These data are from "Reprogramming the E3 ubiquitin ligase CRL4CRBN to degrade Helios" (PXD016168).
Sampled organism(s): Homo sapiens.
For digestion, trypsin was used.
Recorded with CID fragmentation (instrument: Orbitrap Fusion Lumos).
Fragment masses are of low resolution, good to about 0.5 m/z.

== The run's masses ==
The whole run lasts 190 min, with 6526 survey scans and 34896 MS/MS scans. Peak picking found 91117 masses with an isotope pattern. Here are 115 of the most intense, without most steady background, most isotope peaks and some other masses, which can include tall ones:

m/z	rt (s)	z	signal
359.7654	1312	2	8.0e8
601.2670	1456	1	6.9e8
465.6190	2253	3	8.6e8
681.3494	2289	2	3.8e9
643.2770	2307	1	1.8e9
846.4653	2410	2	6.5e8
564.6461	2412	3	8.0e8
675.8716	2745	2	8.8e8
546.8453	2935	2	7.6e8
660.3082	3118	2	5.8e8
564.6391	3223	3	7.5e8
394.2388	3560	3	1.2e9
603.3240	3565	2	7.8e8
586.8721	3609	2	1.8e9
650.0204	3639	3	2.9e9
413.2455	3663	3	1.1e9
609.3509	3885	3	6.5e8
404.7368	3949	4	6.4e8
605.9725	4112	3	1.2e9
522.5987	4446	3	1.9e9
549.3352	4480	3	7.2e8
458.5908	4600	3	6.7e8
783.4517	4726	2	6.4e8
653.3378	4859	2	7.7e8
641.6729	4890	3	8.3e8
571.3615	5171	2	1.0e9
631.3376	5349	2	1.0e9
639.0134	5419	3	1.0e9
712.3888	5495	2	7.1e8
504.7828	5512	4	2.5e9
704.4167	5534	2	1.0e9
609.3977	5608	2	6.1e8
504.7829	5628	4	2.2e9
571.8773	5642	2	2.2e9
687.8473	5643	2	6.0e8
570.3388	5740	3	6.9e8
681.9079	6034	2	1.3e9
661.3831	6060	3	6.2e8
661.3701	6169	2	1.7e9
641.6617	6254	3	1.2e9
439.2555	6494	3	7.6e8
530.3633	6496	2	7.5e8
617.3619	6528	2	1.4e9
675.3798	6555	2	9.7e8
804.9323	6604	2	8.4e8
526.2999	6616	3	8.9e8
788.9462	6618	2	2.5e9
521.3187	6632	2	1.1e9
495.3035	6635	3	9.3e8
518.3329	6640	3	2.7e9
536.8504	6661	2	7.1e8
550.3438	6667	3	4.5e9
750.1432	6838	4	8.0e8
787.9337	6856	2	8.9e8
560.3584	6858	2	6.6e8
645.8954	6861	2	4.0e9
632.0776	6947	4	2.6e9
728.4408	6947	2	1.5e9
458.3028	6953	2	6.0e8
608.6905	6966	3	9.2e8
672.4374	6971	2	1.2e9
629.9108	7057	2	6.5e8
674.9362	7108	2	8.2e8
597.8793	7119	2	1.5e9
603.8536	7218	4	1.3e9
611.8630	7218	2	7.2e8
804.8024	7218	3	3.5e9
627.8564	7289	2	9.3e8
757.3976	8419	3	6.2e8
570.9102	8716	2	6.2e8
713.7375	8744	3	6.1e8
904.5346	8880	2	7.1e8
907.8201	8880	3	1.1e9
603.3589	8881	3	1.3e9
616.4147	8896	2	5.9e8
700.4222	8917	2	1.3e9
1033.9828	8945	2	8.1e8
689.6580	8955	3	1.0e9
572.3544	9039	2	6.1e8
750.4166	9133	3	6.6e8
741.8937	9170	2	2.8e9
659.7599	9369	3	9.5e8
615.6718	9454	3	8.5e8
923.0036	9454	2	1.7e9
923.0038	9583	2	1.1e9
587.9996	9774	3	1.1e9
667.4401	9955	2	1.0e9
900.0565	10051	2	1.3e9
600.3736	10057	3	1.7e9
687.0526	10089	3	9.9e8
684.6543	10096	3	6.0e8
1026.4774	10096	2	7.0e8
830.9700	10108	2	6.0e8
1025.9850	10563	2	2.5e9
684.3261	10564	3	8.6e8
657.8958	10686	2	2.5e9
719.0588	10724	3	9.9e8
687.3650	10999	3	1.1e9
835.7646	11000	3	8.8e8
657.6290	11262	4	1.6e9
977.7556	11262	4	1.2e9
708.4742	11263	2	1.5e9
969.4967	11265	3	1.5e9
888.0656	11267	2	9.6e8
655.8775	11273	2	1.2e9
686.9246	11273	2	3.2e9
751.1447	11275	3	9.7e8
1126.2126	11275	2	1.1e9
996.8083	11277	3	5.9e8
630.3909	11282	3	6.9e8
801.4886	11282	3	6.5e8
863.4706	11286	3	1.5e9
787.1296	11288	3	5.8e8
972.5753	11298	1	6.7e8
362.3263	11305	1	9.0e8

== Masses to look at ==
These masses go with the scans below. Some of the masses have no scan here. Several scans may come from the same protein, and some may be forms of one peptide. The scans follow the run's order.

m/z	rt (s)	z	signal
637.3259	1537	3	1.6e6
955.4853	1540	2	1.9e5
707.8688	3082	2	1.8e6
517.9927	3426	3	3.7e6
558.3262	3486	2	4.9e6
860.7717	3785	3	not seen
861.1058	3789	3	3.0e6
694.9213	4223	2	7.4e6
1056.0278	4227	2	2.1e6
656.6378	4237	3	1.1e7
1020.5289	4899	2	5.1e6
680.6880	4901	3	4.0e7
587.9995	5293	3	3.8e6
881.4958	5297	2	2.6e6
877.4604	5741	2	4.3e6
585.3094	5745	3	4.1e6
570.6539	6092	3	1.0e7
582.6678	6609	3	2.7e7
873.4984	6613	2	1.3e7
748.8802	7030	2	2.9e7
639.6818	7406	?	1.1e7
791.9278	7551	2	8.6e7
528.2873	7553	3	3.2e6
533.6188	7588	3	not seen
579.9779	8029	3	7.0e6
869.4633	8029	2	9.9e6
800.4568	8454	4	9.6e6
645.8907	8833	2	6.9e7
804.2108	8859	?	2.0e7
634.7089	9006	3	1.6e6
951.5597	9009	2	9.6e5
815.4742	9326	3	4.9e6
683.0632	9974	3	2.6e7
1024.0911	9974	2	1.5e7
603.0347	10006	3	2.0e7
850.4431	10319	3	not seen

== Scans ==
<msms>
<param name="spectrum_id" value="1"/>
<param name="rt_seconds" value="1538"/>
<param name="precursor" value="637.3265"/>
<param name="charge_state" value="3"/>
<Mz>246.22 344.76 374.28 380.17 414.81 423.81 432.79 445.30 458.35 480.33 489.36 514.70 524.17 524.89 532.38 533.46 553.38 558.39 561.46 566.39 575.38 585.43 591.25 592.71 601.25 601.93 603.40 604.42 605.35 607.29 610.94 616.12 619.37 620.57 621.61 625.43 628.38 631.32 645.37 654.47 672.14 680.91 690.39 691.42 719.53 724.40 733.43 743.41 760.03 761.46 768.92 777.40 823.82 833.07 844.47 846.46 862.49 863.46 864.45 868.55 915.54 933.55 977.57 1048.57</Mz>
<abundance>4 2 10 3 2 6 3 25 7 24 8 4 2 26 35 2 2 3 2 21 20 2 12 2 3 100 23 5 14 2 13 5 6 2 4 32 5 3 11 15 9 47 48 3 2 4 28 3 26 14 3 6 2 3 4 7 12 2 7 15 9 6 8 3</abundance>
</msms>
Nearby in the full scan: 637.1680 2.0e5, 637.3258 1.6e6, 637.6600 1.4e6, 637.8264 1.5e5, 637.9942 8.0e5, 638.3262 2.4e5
Proposed peptide: [TMT6plex]-SC[Carbamidomethyl]QTASIATASASAQAR (prob. 99%)
Explained peaks:
* 246.22 = y2
* 374.28 = y3
* 445.30 = y4
* 532.38 = y5
* 603.40 = y6
* 690.39 = y7
* 761.46 = y8
* 862.49 = y9
* 933.55 = y10
* 605.35 = b3
* 777.40 = b5
* 864.45 = b6
* 977.57 = b7
* 1048.57 = b8
* 524.89 = b8^2+
* 575.38 = b9^2+
* 610.94 = b10^2+
* 654.47 = b11^2+
* 733.43 = b13^2+
* 768.92 = b14^2+
* 833.07 = b15^2+
* 868.55 = b16^2+
* 585.43 = y6-18
* 743.41 = y8-18
* 844.47 = y9-18
* 915.54 = y10-18
* 558.39 = y12-18^2+
* 846.46 = b6-18
* 566.39 = b9-18^2+
* 601.93 = b10-18^2+
* 680.91 = b12-18^2+
* 724.40 = b13-18^2+
* 760.03 = b14-18^2+
* 533.46 = y5 iso1
* 604.42 = y6 iso1
* 691.42 = y7 iso1
* 863.46 = y9 iso1

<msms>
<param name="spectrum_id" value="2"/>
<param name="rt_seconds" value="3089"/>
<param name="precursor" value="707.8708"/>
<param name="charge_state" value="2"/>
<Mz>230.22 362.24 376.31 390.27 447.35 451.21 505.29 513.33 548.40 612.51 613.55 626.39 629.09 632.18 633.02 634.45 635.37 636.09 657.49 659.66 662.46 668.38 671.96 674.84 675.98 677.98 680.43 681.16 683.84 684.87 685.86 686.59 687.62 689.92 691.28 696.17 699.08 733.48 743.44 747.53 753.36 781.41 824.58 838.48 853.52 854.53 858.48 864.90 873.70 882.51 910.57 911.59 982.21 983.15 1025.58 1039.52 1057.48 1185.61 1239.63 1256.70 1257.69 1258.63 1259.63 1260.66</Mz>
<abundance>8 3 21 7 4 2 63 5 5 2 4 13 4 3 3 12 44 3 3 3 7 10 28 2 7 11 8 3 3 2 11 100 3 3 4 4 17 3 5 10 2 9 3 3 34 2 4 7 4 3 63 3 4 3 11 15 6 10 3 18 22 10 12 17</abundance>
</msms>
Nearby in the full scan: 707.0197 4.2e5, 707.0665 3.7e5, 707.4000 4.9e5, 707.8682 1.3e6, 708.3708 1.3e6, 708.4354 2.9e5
Proposed peptide: [TMT6plex]-C[Carbamidomethyl]DYLEEK[TMT6plex] (prob. 75%)
Explained peaks:
* 376.31 = y1
* 634.45 = y3
* 747.53 = y4
* 910.57 = y5
* 1025.58 = y6
* 513.33 = y6^2+
* 390.27 = b1
* 668.38 = b3
* 781.41 = b4
* 1039.52 = b6
* 362.24 = a1
* 882.51 = a5
* 505.29 = b2 or y2
* 699.08 = prec-18^2+
* 911.59 = y5 iso1

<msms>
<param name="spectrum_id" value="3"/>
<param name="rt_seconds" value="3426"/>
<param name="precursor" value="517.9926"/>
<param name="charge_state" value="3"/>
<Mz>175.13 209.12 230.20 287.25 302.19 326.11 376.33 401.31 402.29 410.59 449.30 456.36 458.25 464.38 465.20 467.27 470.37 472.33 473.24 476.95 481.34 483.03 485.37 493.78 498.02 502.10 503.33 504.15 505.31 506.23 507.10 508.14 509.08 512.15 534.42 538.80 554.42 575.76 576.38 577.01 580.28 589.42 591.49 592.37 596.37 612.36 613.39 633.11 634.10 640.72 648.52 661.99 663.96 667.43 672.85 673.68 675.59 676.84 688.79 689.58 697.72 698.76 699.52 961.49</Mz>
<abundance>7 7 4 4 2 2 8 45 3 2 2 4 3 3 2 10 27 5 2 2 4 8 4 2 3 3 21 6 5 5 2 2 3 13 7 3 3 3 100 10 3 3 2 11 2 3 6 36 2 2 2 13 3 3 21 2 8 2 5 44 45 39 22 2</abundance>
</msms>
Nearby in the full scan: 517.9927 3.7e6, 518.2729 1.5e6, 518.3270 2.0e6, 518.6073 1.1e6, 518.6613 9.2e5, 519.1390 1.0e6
Proposed peptide: [TMT6plex]-GPTPK[TMT6plex]PDLLR (prob. 99%)
Explained peaks:
* 175.13 = y1
* 401.31 = y3
* 613.39 = y5
* 534.42 = y7^2+
* 287.25 = b1
* 485.37 = b3
* 470.37 = b5^2+
* 576.38 = b7^2+
* 633.11 = b8^2+
* 689.58 = b9^2+
* 467.27 = b3-18
* 512.15 = prec-18^3+
* 402.29 = y3 iso1

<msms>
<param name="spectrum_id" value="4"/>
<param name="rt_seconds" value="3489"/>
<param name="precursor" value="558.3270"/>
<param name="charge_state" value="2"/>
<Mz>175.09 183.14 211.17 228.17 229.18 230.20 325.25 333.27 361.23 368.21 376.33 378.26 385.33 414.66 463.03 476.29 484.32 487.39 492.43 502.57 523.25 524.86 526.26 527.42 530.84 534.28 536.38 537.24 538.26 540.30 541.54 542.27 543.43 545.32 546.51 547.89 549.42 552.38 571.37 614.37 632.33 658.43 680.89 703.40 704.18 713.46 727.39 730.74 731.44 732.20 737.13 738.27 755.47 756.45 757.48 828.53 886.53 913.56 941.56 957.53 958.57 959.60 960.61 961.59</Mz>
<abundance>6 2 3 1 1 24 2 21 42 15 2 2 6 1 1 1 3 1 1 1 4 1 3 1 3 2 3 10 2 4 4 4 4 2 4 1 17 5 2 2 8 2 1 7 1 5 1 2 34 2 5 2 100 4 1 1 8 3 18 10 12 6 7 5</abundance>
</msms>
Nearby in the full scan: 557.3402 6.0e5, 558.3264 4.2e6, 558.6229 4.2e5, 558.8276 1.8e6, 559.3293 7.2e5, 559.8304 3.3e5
Proposed peptide: [TMT6plex]-MPSSVPLR (prob. 99%)
Explained peaks:
* 175.09 = y1
* 385.33 = y3
* 484.32 = y4
* 658.43 = y6
* 755.47 = y7
* 361.23 = b1
* 545.32 = b3
* 632.33 = b4
* 731.44 = b5
* 941.56 = b7
* 368.21 = y3-17
* 713.46 = b5-18
* 333.27 = a1
* 703.40 = a5
* 913.56 = a7
* 549.42 = prec-18^2+
* 756.45 = y7 iso1

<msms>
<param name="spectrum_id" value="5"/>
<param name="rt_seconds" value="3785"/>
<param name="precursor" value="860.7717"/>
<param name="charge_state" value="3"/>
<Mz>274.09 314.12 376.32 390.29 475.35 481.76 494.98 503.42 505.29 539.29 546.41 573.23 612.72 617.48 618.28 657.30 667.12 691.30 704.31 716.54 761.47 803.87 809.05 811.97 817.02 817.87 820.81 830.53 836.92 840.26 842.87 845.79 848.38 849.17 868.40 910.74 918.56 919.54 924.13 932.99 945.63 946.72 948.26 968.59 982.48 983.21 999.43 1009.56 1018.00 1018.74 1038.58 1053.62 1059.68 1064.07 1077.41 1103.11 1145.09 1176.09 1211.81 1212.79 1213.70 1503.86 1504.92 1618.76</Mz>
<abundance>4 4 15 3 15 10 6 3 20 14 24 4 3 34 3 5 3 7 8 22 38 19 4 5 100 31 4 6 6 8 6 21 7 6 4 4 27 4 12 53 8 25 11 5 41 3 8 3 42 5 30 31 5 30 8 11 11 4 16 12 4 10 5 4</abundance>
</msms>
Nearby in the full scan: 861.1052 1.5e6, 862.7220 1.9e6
Proposed peptide: [TMT6plex]-C[Carbamidomethyl]DGERDDTTQNITEVAAVK[TMT6plex] (prob. 99%)
Explained peaks:
* 376.32 = y1
* 475.35 = y2
* 546.41 = y3
* 617.48 = y4
* 716.54 = y5
* 946.72 = y7
* 1059.68 = y8
* 1503.86 = y12
* 945.63 = y15^2+
* 1038.58 = y17^2+
* 390.29 = b1
* 505.29 = b2
* 691.30 = b4
* 481.76 = b6^2+
* 1077.41 = b7
* 539.29 = b7^2+
* 704.31 = b10^2+
* 761.47 = b11^2+
* 868.40 = b13^2+
* 932.99 = b14^2+
* 982.48 = b15^2+
* 1018.00 = b16^2+
* 1053.62 = b17^2+
* 1103.11 = b18^2+
* 809.05 = b12-18^2+
* 924.13 = b14-18^2+
* 618.28 = y4 iso1
* 1504.92 = y12 iso1

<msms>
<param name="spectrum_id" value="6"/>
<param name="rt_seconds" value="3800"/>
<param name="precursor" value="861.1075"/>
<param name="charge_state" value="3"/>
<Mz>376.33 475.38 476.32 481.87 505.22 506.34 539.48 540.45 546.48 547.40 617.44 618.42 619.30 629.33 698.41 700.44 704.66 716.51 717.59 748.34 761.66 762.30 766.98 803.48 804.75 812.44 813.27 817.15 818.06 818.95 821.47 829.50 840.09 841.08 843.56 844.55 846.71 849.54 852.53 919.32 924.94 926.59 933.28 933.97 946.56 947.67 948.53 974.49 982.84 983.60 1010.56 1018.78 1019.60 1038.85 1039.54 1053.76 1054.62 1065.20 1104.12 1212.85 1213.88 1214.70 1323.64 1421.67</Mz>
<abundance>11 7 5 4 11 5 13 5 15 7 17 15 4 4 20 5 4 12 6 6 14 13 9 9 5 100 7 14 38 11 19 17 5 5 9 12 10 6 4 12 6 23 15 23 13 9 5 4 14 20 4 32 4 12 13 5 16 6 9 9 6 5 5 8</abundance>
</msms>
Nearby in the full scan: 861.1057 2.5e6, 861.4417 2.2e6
Proposed peptide: [TMT6plex]-C[Carbamidomethyl]DGERDDTTQNITEVAAVK[TMT6plex] isolated at M+1 (prob. 90%); or [TMT6plex]-C[Carbamidomethyl]DGERDDTTQN[Deamidated]ITEVAAVK[TMT6plex] (prob. 5%)
Either deamidation, or the instrument picked a heavier isotope.
Explained peaks, taking the likeliest candidate:
* 376.33 = y1
* 475.38 = y2
* 546.48 = y3
* 617.44 = y4
* 716.51 = y5
* 946.56 = y7
* 1038.85 = y17^2+
* 505.22 = b2
* 481.87 = b6^2+
* 539.48 = b7^2+
* 704.66 = b10^2+
* 761.66 = b11^2+
* 818.06 = b12^2+
* 933.28 = b14^2+
* 982.84 = b15^2+
* 1053.76 = b17^2+
* 698.41 = y5-18
* 829.50 = b5-18
* 547.40 = y3 iso1
* 717.59 = y5 iso1
* 947.67 = y7 iso1

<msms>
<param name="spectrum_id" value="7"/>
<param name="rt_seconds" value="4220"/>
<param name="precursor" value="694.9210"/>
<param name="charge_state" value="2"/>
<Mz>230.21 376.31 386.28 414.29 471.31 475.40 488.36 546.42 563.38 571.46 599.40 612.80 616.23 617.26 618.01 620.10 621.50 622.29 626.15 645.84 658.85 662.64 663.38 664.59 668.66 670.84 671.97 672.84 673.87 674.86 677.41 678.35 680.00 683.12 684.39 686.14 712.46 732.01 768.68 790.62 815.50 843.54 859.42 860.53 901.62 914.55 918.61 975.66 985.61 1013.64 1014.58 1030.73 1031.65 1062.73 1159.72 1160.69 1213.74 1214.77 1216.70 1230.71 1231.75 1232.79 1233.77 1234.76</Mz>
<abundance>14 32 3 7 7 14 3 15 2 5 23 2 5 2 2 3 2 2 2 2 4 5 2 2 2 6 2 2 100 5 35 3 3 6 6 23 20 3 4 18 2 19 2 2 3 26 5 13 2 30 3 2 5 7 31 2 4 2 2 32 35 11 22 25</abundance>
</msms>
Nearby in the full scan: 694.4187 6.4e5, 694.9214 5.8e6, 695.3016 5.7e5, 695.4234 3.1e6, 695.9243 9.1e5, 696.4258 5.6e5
Proposed peptide: [TMT6plex]-PSGQIMAVK[TMT6plex] (prob. 99%)
Explained peaks:
* 376.31 = y1
* 475.40 = y2
* 546.42 = y3
* 677.41 = y4
* 790.62 = y5
* 918.61 = y6
* 975.66 = y7
* 488.36 = y7^2+
* 1062.73 = y8
* 414.29 = b2
* 471.31 = b3
* 599.40 = b4
* 712.46 = b5
* 843.54 = b6
* 914.55 = b7
* 1013.64 = b8
* 901.62 = y6-17
* 386.28 = a2
* 571.46 = a4
* 815.50 = a6
* 985.61 = a8
* 686.14 = prec-18^2+
* 678.35 = y4 iso1
* 1014.58 = b8 iso1

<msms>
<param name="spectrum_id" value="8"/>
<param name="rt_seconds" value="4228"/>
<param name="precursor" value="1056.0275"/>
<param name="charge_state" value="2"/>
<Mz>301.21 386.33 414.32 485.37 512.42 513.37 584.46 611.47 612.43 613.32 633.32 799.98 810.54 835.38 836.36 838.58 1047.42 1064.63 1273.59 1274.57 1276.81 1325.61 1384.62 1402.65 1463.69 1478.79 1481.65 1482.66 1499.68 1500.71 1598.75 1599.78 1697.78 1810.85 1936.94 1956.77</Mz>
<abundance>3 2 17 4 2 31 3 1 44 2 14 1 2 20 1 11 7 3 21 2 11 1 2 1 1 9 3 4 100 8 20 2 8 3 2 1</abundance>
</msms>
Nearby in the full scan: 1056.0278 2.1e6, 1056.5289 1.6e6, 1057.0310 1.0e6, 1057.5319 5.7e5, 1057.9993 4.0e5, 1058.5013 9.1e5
Proposed peptide: [TMT6plex]-ALVVPEPEPDSDSNQER (prob. 99%)
Explained peaks:
* 633.32 = y5
* 835.38 = y7
* 1047.42 = y9
* 1273.59 = y11
* 1499.68 = y13
* 1598.75 = y14
* 1697.78 = y15
* 1810.85 = y16
* 301.21 = b1
* 414.32 = b2
* 513.37 = b3
* 612.43 = b4
* 838.58 = b6
* 1064.63 = b8
* 1276.81 = b10
* 1478.79 = b12
* 1936.94 = b16
* 1384.62 = y12-18
* 1481.65 = y13-18
* 1482.66 = y13-17
* 386.33 = a2
* 485.37 = a3
* 584.46 = a4
* 810.54 = a6
* 613.32 = b4 iso1
* 836.36 = y7 iso1
* 1274.57 = y11 iso1
* 1500.71 = y13 iso1
* 1599.78 = y14 iso1

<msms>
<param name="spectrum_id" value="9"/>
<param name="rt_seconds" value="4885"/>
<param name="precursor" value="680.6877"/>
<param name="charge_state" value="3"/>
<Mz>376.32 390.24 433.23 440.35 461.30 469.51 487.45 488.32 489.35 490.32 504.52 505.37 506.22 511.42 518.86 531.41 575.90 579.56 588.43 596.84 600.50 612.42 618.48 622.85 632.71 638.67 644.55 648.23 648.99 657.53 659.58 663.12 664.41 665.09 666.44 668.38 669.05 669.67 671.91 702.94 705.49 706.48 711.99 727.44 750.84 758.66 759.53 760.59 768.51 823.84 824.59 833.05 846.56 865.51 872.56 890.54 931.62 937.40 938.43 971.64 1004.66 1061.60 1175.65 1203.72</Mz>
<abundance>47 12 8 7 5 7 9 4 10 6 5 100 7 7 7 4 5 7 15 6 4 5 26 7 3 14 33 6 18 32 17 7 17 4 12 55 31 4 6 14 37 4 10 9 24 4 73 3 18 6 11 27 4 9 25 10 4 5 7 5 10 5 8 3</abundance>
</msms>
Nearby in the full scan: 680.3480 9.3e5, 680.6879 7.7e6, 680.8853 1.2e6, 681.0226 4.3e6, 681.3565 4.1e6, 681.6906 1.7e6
Proposed peptide: [TMT6plex]-PLATDYNGNC[Carbamidomethyl]SLEK[TMT6plex] (prob. 99%)
Explained peaks:
* 376.32 = y1
* 505.37 = y2
* 618.48 = y3
* 705.49 = y4
* 865.51 = y5
* 433.23 = y5^2+
* 518.86 = y7^2+
* 575.90 = y8^2+
* 657.53 = y9^2+
* 440.35 = b2
* 511.42 = b3
* 612.42 = b4
* 727.44 = b5
* 890.54 = b6
* 1004.66 = b7
* 1061.60 = b8
* 531.41 = b8^2+
* 1175.65 = b9
* 588.43 = b9^2+
* 668.38 = b10^2+
* 711.99 = b11^2+
* 768.51 = b12^2+
* 833.05 = b13^2+
* 487.45 = y2-18
* 600.50 = y3-18
* 872.56 = b6-18
* 659.58 = b10-18^2+
* 702.94 = b11-18^2+
* 759.53 = b12-18^2+
* 506.22 = y2 iso1
* 706.48 = y4 iso1

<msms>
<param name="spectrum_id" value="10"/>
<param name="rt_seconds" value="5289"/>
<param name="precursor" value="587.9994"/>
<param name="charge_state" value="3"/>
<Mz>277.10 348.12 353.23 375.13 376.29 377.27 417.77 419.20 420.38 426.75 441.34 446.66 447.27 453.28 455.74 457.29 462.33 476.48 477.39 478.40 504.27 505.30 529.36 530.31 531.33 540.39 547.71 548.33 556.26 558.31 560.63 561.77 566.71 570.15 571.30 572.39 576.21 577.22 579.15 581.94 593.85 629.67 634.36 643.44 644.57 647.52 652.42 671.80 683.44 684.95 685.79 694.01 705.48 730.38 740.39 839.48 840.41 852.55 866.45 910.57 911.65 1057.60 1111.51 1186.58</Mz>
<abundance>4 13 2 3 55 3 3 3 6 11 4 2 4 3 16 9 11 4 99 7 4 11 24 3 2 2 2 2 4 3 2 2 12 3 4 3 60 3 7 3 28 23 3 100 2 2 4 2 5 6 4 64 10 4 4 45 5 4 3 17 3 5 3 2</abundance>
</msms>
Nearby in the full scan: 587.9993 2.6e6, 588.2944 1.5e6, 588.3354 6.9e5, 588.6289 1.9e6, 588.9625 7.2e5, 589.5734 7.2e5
Proposed peptide: [TMT6plex]-NLPEGVAM[Oxidation]EVTK[TMT6plex] (prob. 99%)
Explained peaks:
* 376.29 = y1
* 477.39 = y2
* 705.48 = y4
* 353.23 = y4^2+
* 852.55 = y5
* 426.75 = y5^2+
* 462.33 = y6^2+
* 540.39 = y8^2+
* 457.29 = b2
* 683.44 = b4
* 740.39 = b5
* 839.48 = b6
* 420.38 = b6^2+
* 910.57 = b7
* 455.74 = b7^2+
* 1057.60 = b8
* 529.36 = b8^2+
* 1186.58 = b9
* 593.85 = b9^2+
* 643.44 = b10^2+
* 694.01 = b11^2+
* 377.27 = y1 iso1
* 478.40 = y2 iso1
* 840.41 = b6 iso1
* 911.65 = b7 iso1

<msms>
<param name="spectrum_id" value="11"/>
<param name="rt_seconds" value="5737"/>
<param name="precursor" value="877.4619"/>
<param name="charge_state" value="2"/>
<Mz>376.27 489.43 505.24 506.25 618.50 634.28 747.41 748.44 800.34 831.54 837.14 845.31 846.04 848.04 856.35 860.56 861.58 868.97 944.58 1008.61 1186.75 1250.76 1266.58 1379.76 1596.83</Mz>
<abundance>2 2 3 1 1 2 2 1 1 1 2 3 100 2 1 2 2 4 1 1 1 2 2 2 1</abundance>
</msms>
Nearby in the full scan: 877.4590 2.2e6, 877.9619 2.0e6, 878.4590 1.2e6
Proposed peptide: [TMT6plex]-C[Carbamidomethyl]DEILM[Oxidation]EEIK[TMT6plex] (prob. 90%)
Explained peaks:
* 376.27 = y1
* 489.43 = y2
* 618.50 = y3
* 505.24 = b2
* 634.28 = b3
* 860.56 = b5
* 506.25 = b2 iso1

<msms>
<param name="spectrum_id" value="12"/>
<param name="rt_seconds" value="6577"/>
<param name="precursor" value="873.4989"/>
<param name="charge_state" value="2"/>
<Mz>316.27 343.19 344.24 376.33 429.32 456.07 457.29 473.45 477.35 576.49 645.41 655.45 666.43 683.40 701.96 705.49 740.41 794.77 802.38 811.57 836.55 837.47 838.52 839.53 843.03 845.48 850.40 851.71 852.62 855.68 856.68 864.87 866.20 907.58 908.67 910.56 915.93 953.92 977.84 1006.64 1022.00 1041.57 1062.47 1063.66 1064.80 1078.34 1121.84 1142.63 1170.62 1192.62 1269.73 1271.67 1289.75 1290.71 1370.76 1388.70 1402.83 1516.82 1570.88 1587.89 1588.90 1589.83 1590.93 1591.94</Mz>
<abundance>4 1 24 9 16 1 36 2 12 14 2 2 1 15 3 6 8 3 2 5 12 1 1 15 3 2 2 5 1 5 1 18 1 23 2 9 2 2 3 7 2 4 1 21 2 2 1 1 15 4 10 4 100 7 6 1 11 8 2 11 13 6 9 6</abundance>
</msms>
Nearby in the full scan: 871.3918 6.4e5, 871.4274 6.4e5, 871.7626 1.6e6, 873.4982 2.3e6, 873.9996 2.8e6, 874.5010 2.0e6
Against scan 10, this peptide measures about 15.99 Da lighter. The peaks in common include scan 10's b2, b4, b5, b6, b7, y1, y2 and y4. Shifted by that mass: that scan's b8 to 1041.57, b9 to 1170.62, y5 to 836.55.
Proposed peptide: [TMT6plex]-NLPEGVAMEVTK[TMT6plex] (prob. 99%)
Explained peaks:
* 376.33 = y1
* 477.35 = y2
* 576.49 = y3
* 705.49 = y4
* 836.55 = y5
* 907.58 = y6
* 1006.64 = y7
* 1063.66 = y8
* 1192.62 = y9
* 1289.75 = y10
* 645.41 = y10^2+
* 1402.83 = y11
* 701.96 = y11^2+
* 344.24 = b1
* 457.29 = b2
* 683.40 = b4
* 740.41 = b5
* 839.53 = b6
* 910.56 = b7
* 1041.57 = b8
* 1170.62 = b9
* 1269.73 = b10
* 1370.76 = b11
* 1271.67 = y10-18
* 666.43 = b4-17
* 316.27 = a1
* 429.32 = a2
* 655.45 = a4
* 811.57 = a6
* 864.87 = prec-18^2+
* 837.47 = y5 iso1
* 908.67 = y6 iso1
* 1064.80 = y8 iso1
* 1290.71 = y10 iso1

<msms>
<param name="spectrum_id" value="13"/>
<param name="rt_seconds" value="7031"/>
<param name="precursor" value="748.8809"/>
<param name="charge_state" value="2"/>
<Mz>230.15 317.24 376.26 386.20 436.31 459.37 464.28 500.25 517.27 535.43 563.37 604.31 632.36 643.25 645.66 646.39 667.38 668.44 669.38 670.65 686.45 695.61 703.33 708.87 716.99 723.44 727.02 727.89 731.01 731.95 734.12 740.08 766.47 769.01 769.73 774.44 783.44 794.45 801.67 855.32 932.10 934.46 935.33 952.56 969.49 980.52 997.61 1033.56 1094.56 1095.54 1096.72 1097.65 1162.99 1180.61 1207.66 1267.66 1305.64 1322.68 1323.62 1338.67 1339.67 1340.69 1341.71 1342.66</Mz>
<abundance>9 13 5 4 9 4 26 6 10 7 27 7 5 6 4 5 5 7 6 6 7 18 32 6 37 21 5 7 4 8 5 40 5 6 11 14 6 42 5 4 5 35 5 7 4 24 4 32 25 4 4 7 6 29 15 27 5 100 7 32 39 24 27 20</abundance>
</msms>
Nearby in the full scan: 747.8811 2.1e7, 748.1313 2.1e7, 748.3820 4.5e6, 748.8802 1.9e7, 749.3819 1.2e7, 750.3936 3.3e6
Proposed peptide: [TMT6plex]-SFVC[Carbamidomethyl]AWNLDR (prob. 99%)
Explained peaks:
* 517.27 = y4
* 703.33 = y5
* 774.44 = y6
* 934.46 = y7
* 1033.56 = y8
* 1180.61 = y9
* 317.24 = b1
* 464.28 = b2
* 563.37 = b3
* 723.44 = b4
* 794.45 = b5
* 980.52 = b6
* 1094.56 = b7
* 1207.66 = b8
* 1322.68 = b9
* 386.20 = y3-17
* 500.25 = y4-17
* 686.45 = y5-17
* 1305.64 = b9-17
* 436.31 = a2
* 535.43 = a3
* 766.47 = a5
* 952.56 = a6
* 740.08 = prec-18^2+
* 935.33 = y7 iso1
* 1095.54 = b7 iso1
* 1323.62 = b9 iso1

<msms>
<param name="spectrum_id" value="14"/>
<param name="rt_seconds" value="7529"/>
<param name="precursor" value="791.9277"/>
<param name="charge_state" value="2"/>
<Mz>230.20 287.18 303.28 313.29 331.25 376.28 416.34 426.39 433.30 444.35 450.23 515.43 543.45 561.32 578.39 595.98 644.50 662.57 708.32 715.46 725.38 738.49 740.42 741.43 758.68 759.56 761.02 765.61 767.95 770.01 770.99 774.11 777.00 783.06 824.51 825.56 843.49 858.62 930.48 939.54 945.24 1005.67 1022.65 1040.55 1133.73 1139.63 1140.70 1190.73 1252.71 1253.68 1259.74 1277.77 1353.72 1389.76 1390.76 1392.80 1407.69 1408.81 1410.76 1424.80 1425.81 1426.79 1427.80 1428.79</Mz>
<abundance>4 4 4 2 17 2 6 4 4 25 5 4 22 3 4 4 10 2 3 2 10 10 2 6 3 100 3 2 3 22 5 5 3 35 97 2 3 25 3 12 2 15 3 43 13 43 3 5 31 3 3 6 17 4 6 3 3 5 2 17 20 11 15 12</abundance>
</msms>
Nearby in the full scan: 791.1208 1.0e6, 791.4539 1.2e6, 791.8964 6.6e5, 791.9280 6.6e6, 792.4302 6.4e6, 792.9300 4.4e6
Proposed peptide: [TMT6plex]-TIVTDVFQGSMR (prob. 99%)
Explained peaks:
* 450.23 = y4
* 578.39 = y5
* 725.38 = y6
* 824.51 = y7
* 939.54 = y8
* 1040.55 = y9
* 1139.63 = y10
* 1252.71 = y11
* 331.25 = b1
* 444.35 = b2
* 543.45 = b3
* 644.50 = b4
* 759.56 = b5
* 858.62 = b6
* 1005.67 = b7
* 1133.73 = b8
* 1190.73 = b9
* 1277.77 = b10
* 1408.81 = b11
* 376.28 = y3-17
* 433.30 = y4-17
* 708.32 = y6-17
* 1022.65 = y9-18
* 426.39 = b2-18
* 741.43 = b5-18
* 1259.74 = b10-18
* 1390.76 = b11-18
* 303.28 = a1
* 416.34 = a2
* 515.43 = a3
* 783.06 = prec-18^2+
* 825.56 = y7 iso1
* 1140.70 = y10 iso1
* 1253.68 = y11 iso1

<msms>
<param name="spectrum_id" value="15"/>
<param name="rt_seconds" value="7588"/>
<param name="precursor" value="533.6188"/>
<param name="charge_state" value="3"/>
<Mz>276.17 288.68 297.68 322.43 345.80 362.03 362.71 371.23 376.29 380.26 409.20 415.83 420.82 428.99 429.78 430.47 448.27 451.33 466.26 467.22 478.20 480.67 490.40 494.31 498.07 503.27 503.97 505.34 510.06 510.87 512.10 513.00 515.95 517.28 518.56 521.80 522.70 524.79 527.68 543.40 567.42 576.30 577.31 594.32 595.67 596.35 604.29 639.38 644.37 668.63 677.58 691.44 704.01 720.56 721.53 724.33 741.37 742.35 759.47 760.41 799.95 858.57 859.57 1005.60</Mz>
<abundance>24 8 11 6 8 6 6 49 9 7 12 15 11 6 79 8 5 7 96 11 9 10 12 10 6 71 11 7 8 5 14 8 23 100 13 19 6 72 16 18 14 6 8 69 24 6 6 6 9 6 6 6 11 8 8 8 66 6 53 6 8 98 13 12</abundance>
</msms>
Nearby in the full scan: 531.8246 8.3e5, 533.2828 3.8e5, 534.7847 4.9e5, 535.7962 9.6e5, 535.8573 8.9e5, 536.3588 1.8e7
Relative to scan 14, this peptide measures about 15.99 Da heavier. Recurring here: that scan's b3, b4, b5, b6 and b7. Shifted by that mass: scan 14's y4 to 466.26, y5 to 594.32, y6 to 741.37.
Proposed peptide: [TMT6plex]-TIVTDVFQGSM[Oxidation]R (prob. 99%)
Explained peaks:
* 409.20 = y3
* 466.26 = y4
* 594.32 = y5
* 297.68 = y5^2+
* 741.37 = y6
* 371.23 = y6^2+
* 478.20 = y8^2+
* 543.40 = b3
* 644.37 = b4
* 759.47 = b5
* 858.57 = b6
* 429.78 = b6^2+
* 1005.60 = b7
* 503.27 = b7^2+
* 567.42 = b8^2+
* 639.38 = b10^2+
* 448.27 = y4-18
* 576.30 = y5-18
* 577.31 = y5-17
* 724.33 = y6-17
* 494.31 = b7-18^2+
* 704.01 = b11-18^2+
* 420.82 = y7^2+ or b6-18^2+
* 527.68 = prec-18^3+
* 467.22 = y4 iso1
* 742.35 = y6 iso1
* 760.41 = b5 iso1
* 859.57 = b6 iso1

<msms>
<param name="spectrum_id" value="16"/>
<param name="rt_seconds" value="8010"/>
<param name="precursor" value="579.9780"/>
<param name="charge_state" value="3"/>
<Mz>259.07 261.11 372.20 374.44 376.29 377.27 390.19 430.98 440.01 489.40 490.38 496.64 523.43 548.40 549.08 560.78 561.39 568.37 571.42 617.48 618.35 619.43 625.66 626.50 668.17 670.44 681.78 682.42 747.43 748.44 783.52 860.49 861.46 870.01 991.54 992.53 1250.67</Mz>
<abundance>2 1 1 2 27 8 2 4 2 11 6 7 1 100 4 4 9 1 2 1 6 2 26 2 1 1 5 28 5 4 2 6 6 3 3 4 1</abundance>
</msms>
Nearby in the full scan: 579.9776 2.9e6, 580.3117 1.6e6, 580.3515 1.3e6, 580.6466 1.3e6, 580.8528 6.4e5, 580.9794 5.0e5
Against scan 11, the neutral mass is about 16.00 Da lighter. Shared peaks include that scan's b5, y1, y2 and y3.
Proposed peptide: [TMT6plex]-C[Carbamidomethyl]DEILMEEIK[TMT6plex] (prob. 99%)
Explained peaks:
* 376.29 = y1
* 489.40 = y2
* 618.35 = y3
* 440.01 = y5^2+
* 390.19 = b1
* 860.49 = b5
* 560.78 = b7^2+
* 625.66 = b8^2+
* 681.78 = b9^2+
* 377.27 = y1 iso1
* 619.43 = y3 iso1

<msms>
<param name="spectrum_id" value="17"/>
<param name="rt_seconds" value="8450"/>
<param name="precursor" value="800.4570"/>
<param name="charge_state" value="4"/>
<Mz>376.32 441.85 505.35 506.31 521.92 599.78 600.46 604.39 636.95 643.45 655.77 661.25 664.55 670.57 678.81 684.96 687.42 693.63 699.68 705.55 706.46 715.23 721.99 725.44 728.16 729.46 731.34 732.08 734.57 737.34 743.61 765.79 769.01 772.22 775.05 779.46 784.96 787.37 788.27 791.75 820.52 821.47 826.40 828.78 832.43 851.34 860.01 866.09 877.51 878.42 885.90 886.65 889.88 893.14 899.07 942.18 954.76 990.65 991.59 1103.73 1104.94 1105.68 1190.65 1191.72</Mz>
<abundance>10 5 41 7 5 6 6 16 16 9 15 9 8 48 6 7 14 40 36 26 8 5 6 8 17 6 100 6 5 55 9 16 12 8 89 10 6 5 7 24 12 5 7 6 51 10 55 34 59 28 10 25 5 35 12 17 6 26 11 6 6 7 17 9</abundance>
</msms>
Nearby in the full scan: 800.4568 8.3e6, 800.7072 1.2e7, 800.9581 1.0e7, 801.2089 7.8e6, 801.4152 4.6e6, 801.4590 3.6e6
Proposed peptide: [TMT6plex]-K[TMT6plex]PVVC[Carbamidomethyl]GVSSLGIDHTSLLGDTVEK[TMT6plex] (prob. 99%)
Explained peaks:
* 376.32 = y1
* 505.35 = y2
* 604.39 = y3
* 705.55 = y4
* 820.52 = y5
* 877.51 = y6
* 990.65 = y7
* 1103.73 = y8
* 441.85 = b4^2+
* 521.92 = b5^2+
* 643.45 = b8^2+
* 743.61 = b10^2+
* 885.90 = b13^2+
* 954.76 = b14^2+
* 636.95 = b14^3+
* 670.57 = b15^3+
* 699.68 = b16^3+
* 737.34 = b17^3+
* 775.05 = b18^3+
* 832.43 = b20^3+
* 866.09 = b21^3+
* 899.07 = b22^3+
* 942.18 = b23^3+
* 772.22 = b11^2+ or y12^2+
* 1190.65 = y9 or b19^2+
* 506.31 = y2 iso1
* 706.46 = y4 iso1
* 821.47 = y5 iso1
* 878.42 = y6 iso1
* 991.59 = y7 iso1

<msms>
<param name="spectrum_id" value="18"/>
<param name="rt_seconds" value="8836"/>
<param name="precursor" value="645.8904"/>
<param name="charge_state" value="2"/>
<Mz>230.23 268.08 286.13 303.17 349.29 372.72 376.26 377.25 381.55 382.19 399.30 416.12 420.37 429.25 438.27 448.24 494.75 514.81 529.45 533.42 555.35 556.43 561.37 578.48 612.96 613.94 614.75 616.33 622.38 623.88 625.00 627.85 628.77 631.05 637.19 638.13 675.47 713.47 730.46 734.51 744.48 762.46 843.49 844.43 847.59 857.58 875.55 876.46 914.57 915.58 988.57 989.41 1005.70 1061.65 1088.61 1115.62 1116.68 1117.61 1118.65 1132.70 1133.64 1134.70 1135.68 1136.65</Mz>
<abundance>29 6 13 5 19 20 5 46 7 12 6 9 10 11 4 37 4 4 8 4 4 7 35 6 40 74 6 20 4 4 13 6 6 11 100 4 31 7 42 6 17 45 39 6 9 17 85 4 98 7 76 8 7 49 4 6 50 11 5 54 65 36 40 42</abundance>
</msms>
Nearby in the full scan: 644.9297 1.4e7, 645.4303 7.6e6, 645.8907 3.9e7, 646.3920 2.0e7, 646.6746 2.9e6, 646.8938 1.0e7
Proposed peptide: [TMT6plex]-FALNSLLQR (prob. 99%)
Explained peaks:
* 303.17 = y2
* 416.12 = y3
* 529.45 = y4
* 616.33 = y5
* 730.46 = y6
* 843.49 = y7
* 914.57 = y8
* 377.25 = b1
* 448.24 = b2
* 561.37 = b3
* 675.47 = b4
* 762.46 = b5
* 875.55 = b6
* 988.57 = b7
* 1116.68 = b8
* 286.13 = y2-17
* 399.30 = y3-17
* 713.47 = y6-17
* 744.48 = b5-18
* 857.58 = b6-18
* 349.29 = a1
* 420.37 = a2
* 533.42 = a3
* 734.51 = a5
* 847.59 = a6
* 1088.61 = a8
* 637.19 = prec-18^2+
* 844.43 = y7 iso1
* 876.46 = b6 iso1
* 915.58 = y8 iso1
* 989.41 = b7 iso1
* 1117.61 = b8 iso1

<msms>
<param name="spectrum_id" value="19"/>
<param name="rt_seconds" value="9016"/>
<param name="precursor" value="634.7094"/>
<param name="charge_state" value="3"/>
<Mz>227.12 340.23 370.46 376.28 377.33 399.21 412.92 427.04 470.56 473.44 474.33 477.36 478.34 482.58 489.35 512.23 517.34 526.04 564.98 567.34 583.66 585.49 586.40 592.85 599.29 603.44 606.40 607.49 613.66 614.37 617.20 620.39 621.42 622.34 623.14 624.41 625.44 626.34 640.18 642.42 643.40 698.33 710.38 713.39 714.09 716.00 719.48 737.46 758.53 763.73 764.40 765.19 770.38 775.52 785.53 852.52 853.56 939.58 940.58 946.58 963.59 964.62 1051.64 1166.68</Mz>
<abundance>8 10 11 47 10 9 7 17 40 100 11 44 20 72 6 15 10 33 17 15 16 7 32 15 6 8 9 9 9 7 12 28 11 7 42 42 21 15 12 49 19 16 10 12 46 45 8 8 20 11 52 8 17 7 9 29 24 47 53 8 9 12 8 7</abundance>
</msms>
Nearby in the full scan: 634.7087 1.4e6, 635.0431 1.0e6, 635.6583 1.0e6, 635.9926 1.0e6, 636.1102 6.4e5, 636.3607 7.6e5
Proposed peptide: [TMT6plex]-INGQPISPELFTK[TMT6plex] (prob. 99%)
Explained peaks:
* 376.28 = y1
* 477.36 = y2
* 624.41 = y3
* 737.46 = y4
* 963.59 = y6
* 482.58 = y6^2+
* 526.04 = y7^2+
* 642.42 = b4
* 852.52 = b6
* 427.04 = b6^2+
* 939.58 = b7
* 470.56 = b7^2+
* 583.66 = b9^2+
* 640.18 = b10^2+
* 713.39 = b11^2+
* 764.40 = b12^2+
* 606.40 = y3-18
* 719.48 = y4-18
* 946.58 = y6-17
* 614.37 = a4
* 377.33 = y1 iso1
* 625.44 = y3 iso1
* 643.40 = b4 iso1

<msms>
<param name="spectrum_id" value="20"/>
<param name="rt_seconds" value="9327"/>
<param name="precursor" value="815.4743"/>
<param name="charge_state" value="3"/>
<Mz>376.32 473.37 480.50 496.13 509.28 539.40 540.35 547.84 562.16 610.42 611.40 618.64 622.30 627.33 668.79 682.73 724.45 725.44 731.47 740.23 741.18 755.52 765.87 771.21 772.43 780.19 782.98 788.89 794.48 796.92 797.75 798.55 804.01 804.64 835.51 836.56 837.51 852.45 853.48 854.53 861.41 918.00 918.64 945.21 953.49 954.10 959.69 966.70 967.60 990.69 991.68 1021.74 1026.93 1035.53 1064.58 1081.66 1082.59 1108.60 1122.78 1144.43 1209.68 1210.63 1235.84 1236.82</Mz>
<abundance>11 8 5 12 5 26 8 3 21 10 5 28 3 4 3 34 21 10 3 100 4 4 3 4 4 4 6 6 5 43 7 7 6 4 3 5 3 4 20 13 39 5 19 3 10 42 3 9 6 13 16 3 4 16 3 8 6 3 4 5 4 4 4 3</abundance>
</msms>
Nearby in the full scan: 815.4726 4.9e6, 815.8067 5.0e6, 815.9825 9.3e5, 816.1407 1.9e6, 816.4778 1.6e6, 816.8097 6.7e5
Proposed peptide: [TMT6plex]-K[TMT6plex]ITSAYLQDIENAYK[TMT6plex] (prob. 99%)
Explained peaks:
* 376.32 = y1
* 539.40 = y2
* 610.42 = y3
* 724.45 = y4
* 853.48 = y5
* 966.70 = y6
* 1081.66 = y7
* 1209.68 = y8
* 959.69 = b5
* 1122.78 = b6
* 562.16 = b6^2+
* 1235.84 = b7
* 618.64 = b7^2+
* 682.73 = b8^2+
* 740.23 = b9^2+
* 796.92 = b10^2+
* 861.41 = b11^2+
* 953.49 = b13^2+
* 1035.53 = b14^2+
* 835.51 = y5-18
* 1064.58 = y7-17
* 540.35 = y2 iso1
* 611.40 = y3 iso1
* 725.44 = y4 iso1
* 854.53 = y5 iso1
* 967.60 = y6 iso1
* 1082.59 = y7 iso1
* 1236.82 = b7 iso1

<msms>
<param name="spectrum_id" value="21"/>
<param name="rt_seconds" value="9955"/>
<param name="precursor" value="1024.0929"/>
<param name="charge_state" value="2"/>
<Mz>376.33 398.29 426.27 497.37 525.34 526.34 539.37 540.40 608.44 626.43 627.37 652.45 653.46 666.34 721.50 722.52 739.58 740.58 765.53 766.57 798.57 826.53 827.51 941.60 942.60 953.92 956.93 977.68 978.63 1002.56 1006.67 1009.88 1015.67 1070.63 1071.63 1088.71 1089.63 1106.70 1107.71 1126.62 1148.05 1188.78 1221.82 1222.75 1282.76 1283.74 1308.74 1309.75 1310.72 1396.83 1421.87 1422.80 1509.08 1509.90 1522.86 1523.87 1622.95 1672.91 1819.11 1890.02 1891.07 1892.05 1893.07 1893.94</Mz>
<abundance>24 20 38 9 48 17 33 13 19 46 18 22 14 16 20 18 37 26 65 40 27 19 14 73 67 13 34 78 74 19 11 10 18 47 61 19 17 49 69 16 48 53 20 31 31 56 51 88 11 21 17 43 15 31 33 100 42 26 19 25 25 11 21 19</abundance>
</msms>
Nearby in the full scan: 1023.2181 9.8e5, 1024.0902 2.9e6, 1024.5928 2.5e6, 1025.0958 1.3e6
Proposed peptide: [TMT6plex]-PVVTISDEPDILYK[TMT6plex] (prob. 99%)
Explained peaks:
* 376.33 = y1
* 539.37 = y2
* 652.45 = y3
* 765.53 = y4
* 977.68 = y6
* 1106.70 = y7
* 1221.82 = y8
* 1308.74 = y9
* 1421.87 = y10
* 1522.86 = y11
* 426.27 = b2
* 525.34 = b3
* 626.43 = b4
* 739.58 = b5
* 826.53 = b6
* 941.60 = b7
* 1070.63 = b8
* 1282.76 = b10
* 1088.71 = y7-18
* 608.44 = b4-18
* 721.50 = b5-18
* 398.29 = a2
* 497.37 = a3
* 798.57 = a6
* 526.34 = b3 iso1
* 540.40 = y2 iso1
* 627.37 = b4 iso1
* 766.57 = y4 iso1

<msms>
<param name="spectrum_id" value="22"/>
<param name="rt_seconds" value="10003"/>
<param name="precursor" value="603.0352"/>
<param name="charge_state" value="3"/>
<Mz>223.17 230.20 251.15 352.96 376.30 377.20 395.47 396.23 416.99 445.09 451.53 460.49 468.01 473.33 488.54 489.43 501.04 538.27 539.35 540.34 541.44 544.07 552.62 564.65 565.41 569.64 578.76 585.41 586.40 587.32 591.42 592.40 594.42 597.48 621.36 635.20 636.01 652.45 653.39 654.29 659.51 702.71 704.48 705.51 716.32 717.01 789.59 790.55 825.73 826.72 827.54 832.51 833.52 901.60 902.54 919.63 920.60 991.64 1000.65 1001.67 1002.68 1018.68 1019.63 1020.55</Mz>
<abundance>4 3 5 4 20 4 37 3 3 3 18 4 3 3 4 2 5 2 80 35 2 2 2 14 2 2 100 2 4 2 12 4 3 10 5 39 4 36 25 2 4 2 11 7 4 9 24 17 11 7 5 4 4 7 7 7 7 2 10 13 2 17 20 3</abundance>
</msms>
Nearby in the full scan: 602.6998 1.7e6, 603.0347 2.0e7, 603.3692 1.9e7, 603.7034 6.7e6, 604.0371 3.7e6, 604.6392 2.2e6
Proposed peptide: [TMT6plex]-FTLLQSVHIYK[TMT6plex] (prob. 99%)
Explained peaks:
* 376.30 = y1
* 539.35 = y2
* 652.45 = y3
* 789.59 = y4
* 395.47 = y4^2+
* 488.54 = y6^2+
* 591.42 = b3
* 704.48 = b4
* 832.51 = b5
* 919.63 = b6
* 1018.68 = b7
* 578.76 = b8^2+
* 635.20 = b9^2+
* 901.60 = b6-18
* 902.54 = b6-17
* 451.53 = b6-18^2+
* 1000.65 = b7-18
* 540.34 = y2 iso1
* 592.40 = b3 iso1

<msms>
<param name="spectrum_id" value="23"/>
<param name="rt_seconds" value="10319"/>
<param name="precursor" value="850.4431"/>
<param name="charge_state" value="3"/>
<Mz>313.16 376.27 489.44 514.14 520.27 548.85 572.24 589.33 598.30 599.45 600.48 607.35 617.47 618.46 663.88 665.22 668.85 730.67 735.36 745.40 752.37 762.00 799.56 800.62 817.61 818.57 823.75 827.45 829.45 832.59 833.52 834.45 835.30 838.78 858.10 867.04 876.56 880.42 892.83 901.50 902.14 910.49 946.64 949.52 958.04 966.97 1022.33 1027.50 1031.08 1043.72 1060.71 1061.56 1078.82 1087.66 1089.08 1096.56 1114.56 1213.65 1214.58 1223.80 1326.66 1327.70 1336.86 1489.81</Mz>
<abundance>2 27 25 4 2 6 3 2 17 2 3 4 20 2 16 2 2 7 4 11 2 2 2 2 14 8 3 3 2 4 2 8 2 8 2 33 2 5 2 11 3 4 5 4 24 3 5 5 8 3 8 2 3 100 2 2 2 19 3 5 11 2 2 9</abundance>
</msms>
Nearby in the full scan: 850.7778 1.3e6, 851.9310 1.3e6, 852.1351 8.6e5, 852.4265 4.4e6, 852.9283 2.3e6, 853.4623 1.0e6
Proposed peptide: [TMT6plex]-C[Carbamidomethyl]M[Oxidation]QSQFSVLYNESLQLK[TMT6plex] (prob. 99%)
Explained peaks:
* 376.27 = y1
* 489.44 = y2
* 617.47 = y3
* 730.67 = y4
* 817.61 = y5
* 946.64 = y6
* 1060.71 = y7
* 1223.80 = y8
* 1336.86 = y9
* 665.22 = b3
* 752.37 = b4
* 880.42 = b5
* 1027.50 = b6
* 1114.56 = b7
* 1213.65 = b8
* 607.35 = b8^2+
* 1326.66 = b9
* 663.88 = b9^2+
* 1489.81 = b10
* 745.40 = b10^2+
* 867.04 = b12^2+
* 910.49 = b13^2+
* 966.97 = b14^2+
* 1031.08 = b15^2+
* 1087.66 = b16^2+
* 600.48 = y3-17
* 1043.72 = y7-17
* 735.36 = b4-17
* 1096.56 = b7-18
* 598.30 = b8-18^2+
* 858.10 = b12-18^2+
* 901.50 = b13-18^2+
* 958.04 = b14-18^2+
* 618.46 = y3 iso1
* 818.57 = y5 iso1
* 1061.56 = y7 iso1
* 1214.58 = b8 iso1
* 1327.70 = b9 iso1

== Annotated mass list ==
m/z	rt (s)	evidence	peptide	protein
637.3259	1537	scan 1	[TMT6plex]-SC[Carbamidomethyl]QTASIATASASAQAR	DYNC2I2
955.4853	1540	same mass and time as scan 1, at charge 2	[TMT6plex]-SC[Carbamidomethyl]QTASIATASASAQAR	DYNC2I2
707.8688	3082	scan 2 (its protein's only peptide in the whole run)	[TMT6plex]-C[Carbamidomethyl]DYLEEK[TMT6plex] (uncertain)	ADCY3, if the peptide is right (rests on one peptide)
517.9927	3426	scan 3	[TMT6plex]-GPTPK[TMT6plex]PDLLR	ICE1
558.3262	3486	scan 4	[TMT6plex]-MPSSVPLR	DYNC2I2
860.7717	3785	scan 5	[TMT6plex]-C[Carbamidomethyl]DGERDDTTQNITEVAAVK[TMT6plex]	ICE1
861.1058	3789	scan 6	[TMT6plex]-C[Carbamidomethyl]DGERDDTTQNITEVAAVK[TMT6plex] isolated at M+1	ICE1
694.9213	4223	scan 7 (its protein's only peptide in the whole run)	[TMT6plex]-PSGQIMAVK[TMT6plex]	MAP2K6 (or a close relative) (rests on one peptide)
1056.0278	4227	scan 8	[TMT6plex]-ALVVPEPEPDSDSNQER	RNF20
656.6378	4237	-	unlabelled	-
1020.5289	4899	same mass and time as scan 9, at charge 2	[TMT6plex]-PLATDYNGNC[Carbamidomethyl]SLEK[TMT6plex]	NDUFA10
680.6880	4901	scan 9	[TMT6plex]-PLATDYNGNC[Carbamidomethyl]SLEK[TMT6plex]	NDUFA10
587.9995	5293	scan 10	[TMT6plex]-NLPEGVAM[Oxidation]EVTK[TMT6plex]	MRPS10
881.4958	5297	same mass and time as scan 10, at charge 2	[TMT6plex]-NLPEGVAM[Oxidation]EVTK[TMT6plex]	MRPS10
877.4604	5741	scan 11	[TMT6plex]-C[Carbamidomethyl]DEILM[Oxidation]EEIK[TMT6plex]	RNF20
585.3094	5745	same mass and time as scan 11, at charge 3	[TMT6plex]-C[Carbamidomethyl]DEILM[Oxidation]EEIK[TMT6plex]	RNF20
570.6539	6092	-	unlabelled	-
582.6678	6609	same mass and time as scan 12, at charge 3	[TMT6plex]-NLPEGVAMEVTK[TMT6plex]	MRPS10
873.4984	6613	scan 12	[TMT6plex]-NLPEGVAMEVTK[TMT6plex]	MRPS10
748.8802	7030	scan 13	[TMT6plex]-SFVC[Carbamidomethyl]AWNLDR	DYNC2I2
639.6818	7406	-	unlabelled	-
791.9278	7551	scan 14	[TMT6plex]-TIVTDVFQGSMR	USP39
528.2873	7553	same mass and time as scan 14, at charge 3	[TMT6plex]-TIVTDVFQGSMR	USP39
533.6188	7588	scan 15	[TMT6plex]-TIVTDVFQGSM[Oxidation]R	USP39
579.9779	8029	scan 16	[TMT6plex]-C[Carbamidomethyl]DEILMEEIK[TMT6plex]	RNF20
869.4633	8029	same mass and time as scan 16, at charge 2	[TMT6plex]-C[Carbamidomethyl]DEILMEEIK[TMT6plex]	RNF20
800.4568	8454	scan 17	[TMT6plex]-K[TMT6plex]PVVC[Carbamidomethyl]GVSSLGIDHTSLLGDTVEK[TMT6plex]	FPGS
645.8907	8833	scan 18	[TMT6plex]-FALNSLLQR	CUX1
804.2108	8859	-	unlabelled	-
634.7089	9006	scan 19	[TMT6plex]-INGQPISPELFTK[TMT6plex]	FPGS
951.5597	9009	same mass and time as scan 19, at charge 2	[TMT6plex]-INGQPISPELFTK[TMT6plex]	FPGS
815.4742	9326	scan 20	[TMT6plex]-K[TMT6plex]ITSAYLQDIENAYK[TMT6plex]	NDUFA10
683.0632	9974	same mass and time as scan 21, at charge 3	[TMT6plex]-PVVTISDEPDILYK[TMT6plex]	MRPS10
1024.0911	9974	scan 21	[TMT6plex]-PVVTISDEPDILYK[TMT6plex]	MRPS10
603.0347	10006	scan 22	[TMT6plex]-FTLLQSVHIYK[TMT6plex]	MRPS10
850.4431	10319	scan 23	[TMT6plex]-C[Carbamidomethyl]M[Oxidation]QSQFSVLYNESLQLK[TMT6plex]	RNF20

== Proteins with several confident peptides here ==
- Scans 1, 4 and 13: 3 peptides of Cytoplasmic dynein 2 intermediate chain 2 (DYNC2I2, Q96EX3). These scans cover residues 64-80, 193-202 and 374-381 of its 536 residues.
- Scans 3, 5 and 6: 2 peptides of Little elongation complex subunit 1 (ICE1, Q9Y2F5). These scans cover residues 830-839 and 904-922 of its 2266 residues.
- Scans 8, 11, 16 and 23: 3 peptides of E3 ubiquitin-protein ligase BRE1A (RNF20, Q5VTR2). These scans cover residues 126-142, 383-399 and 905-914 of its 975 residues.
- Scans 9 and 20: 2 peptides of NADH dehydrogenase [ubiquinone] 1 alpha subcomplex subunit 10, mitochondrial (NDUFA10, O95299). These scans cover residues 103-116 and 228-242 of its 355 residues.
- Scans 10, 12, 21 and 22: 3 peptides of Small ribosomal subunit protein uS10m (MRPS10, P82664). These scans cover residues 61-74, 118-128 and 163-174 of its 201 residues.
- Scans 17 and 19: 2 peptides of Folylpolyglutamate synthase, mitochondrial (FPGS, Q05932). These scans cover residues 142-154 and 215-238 of its 587 residues.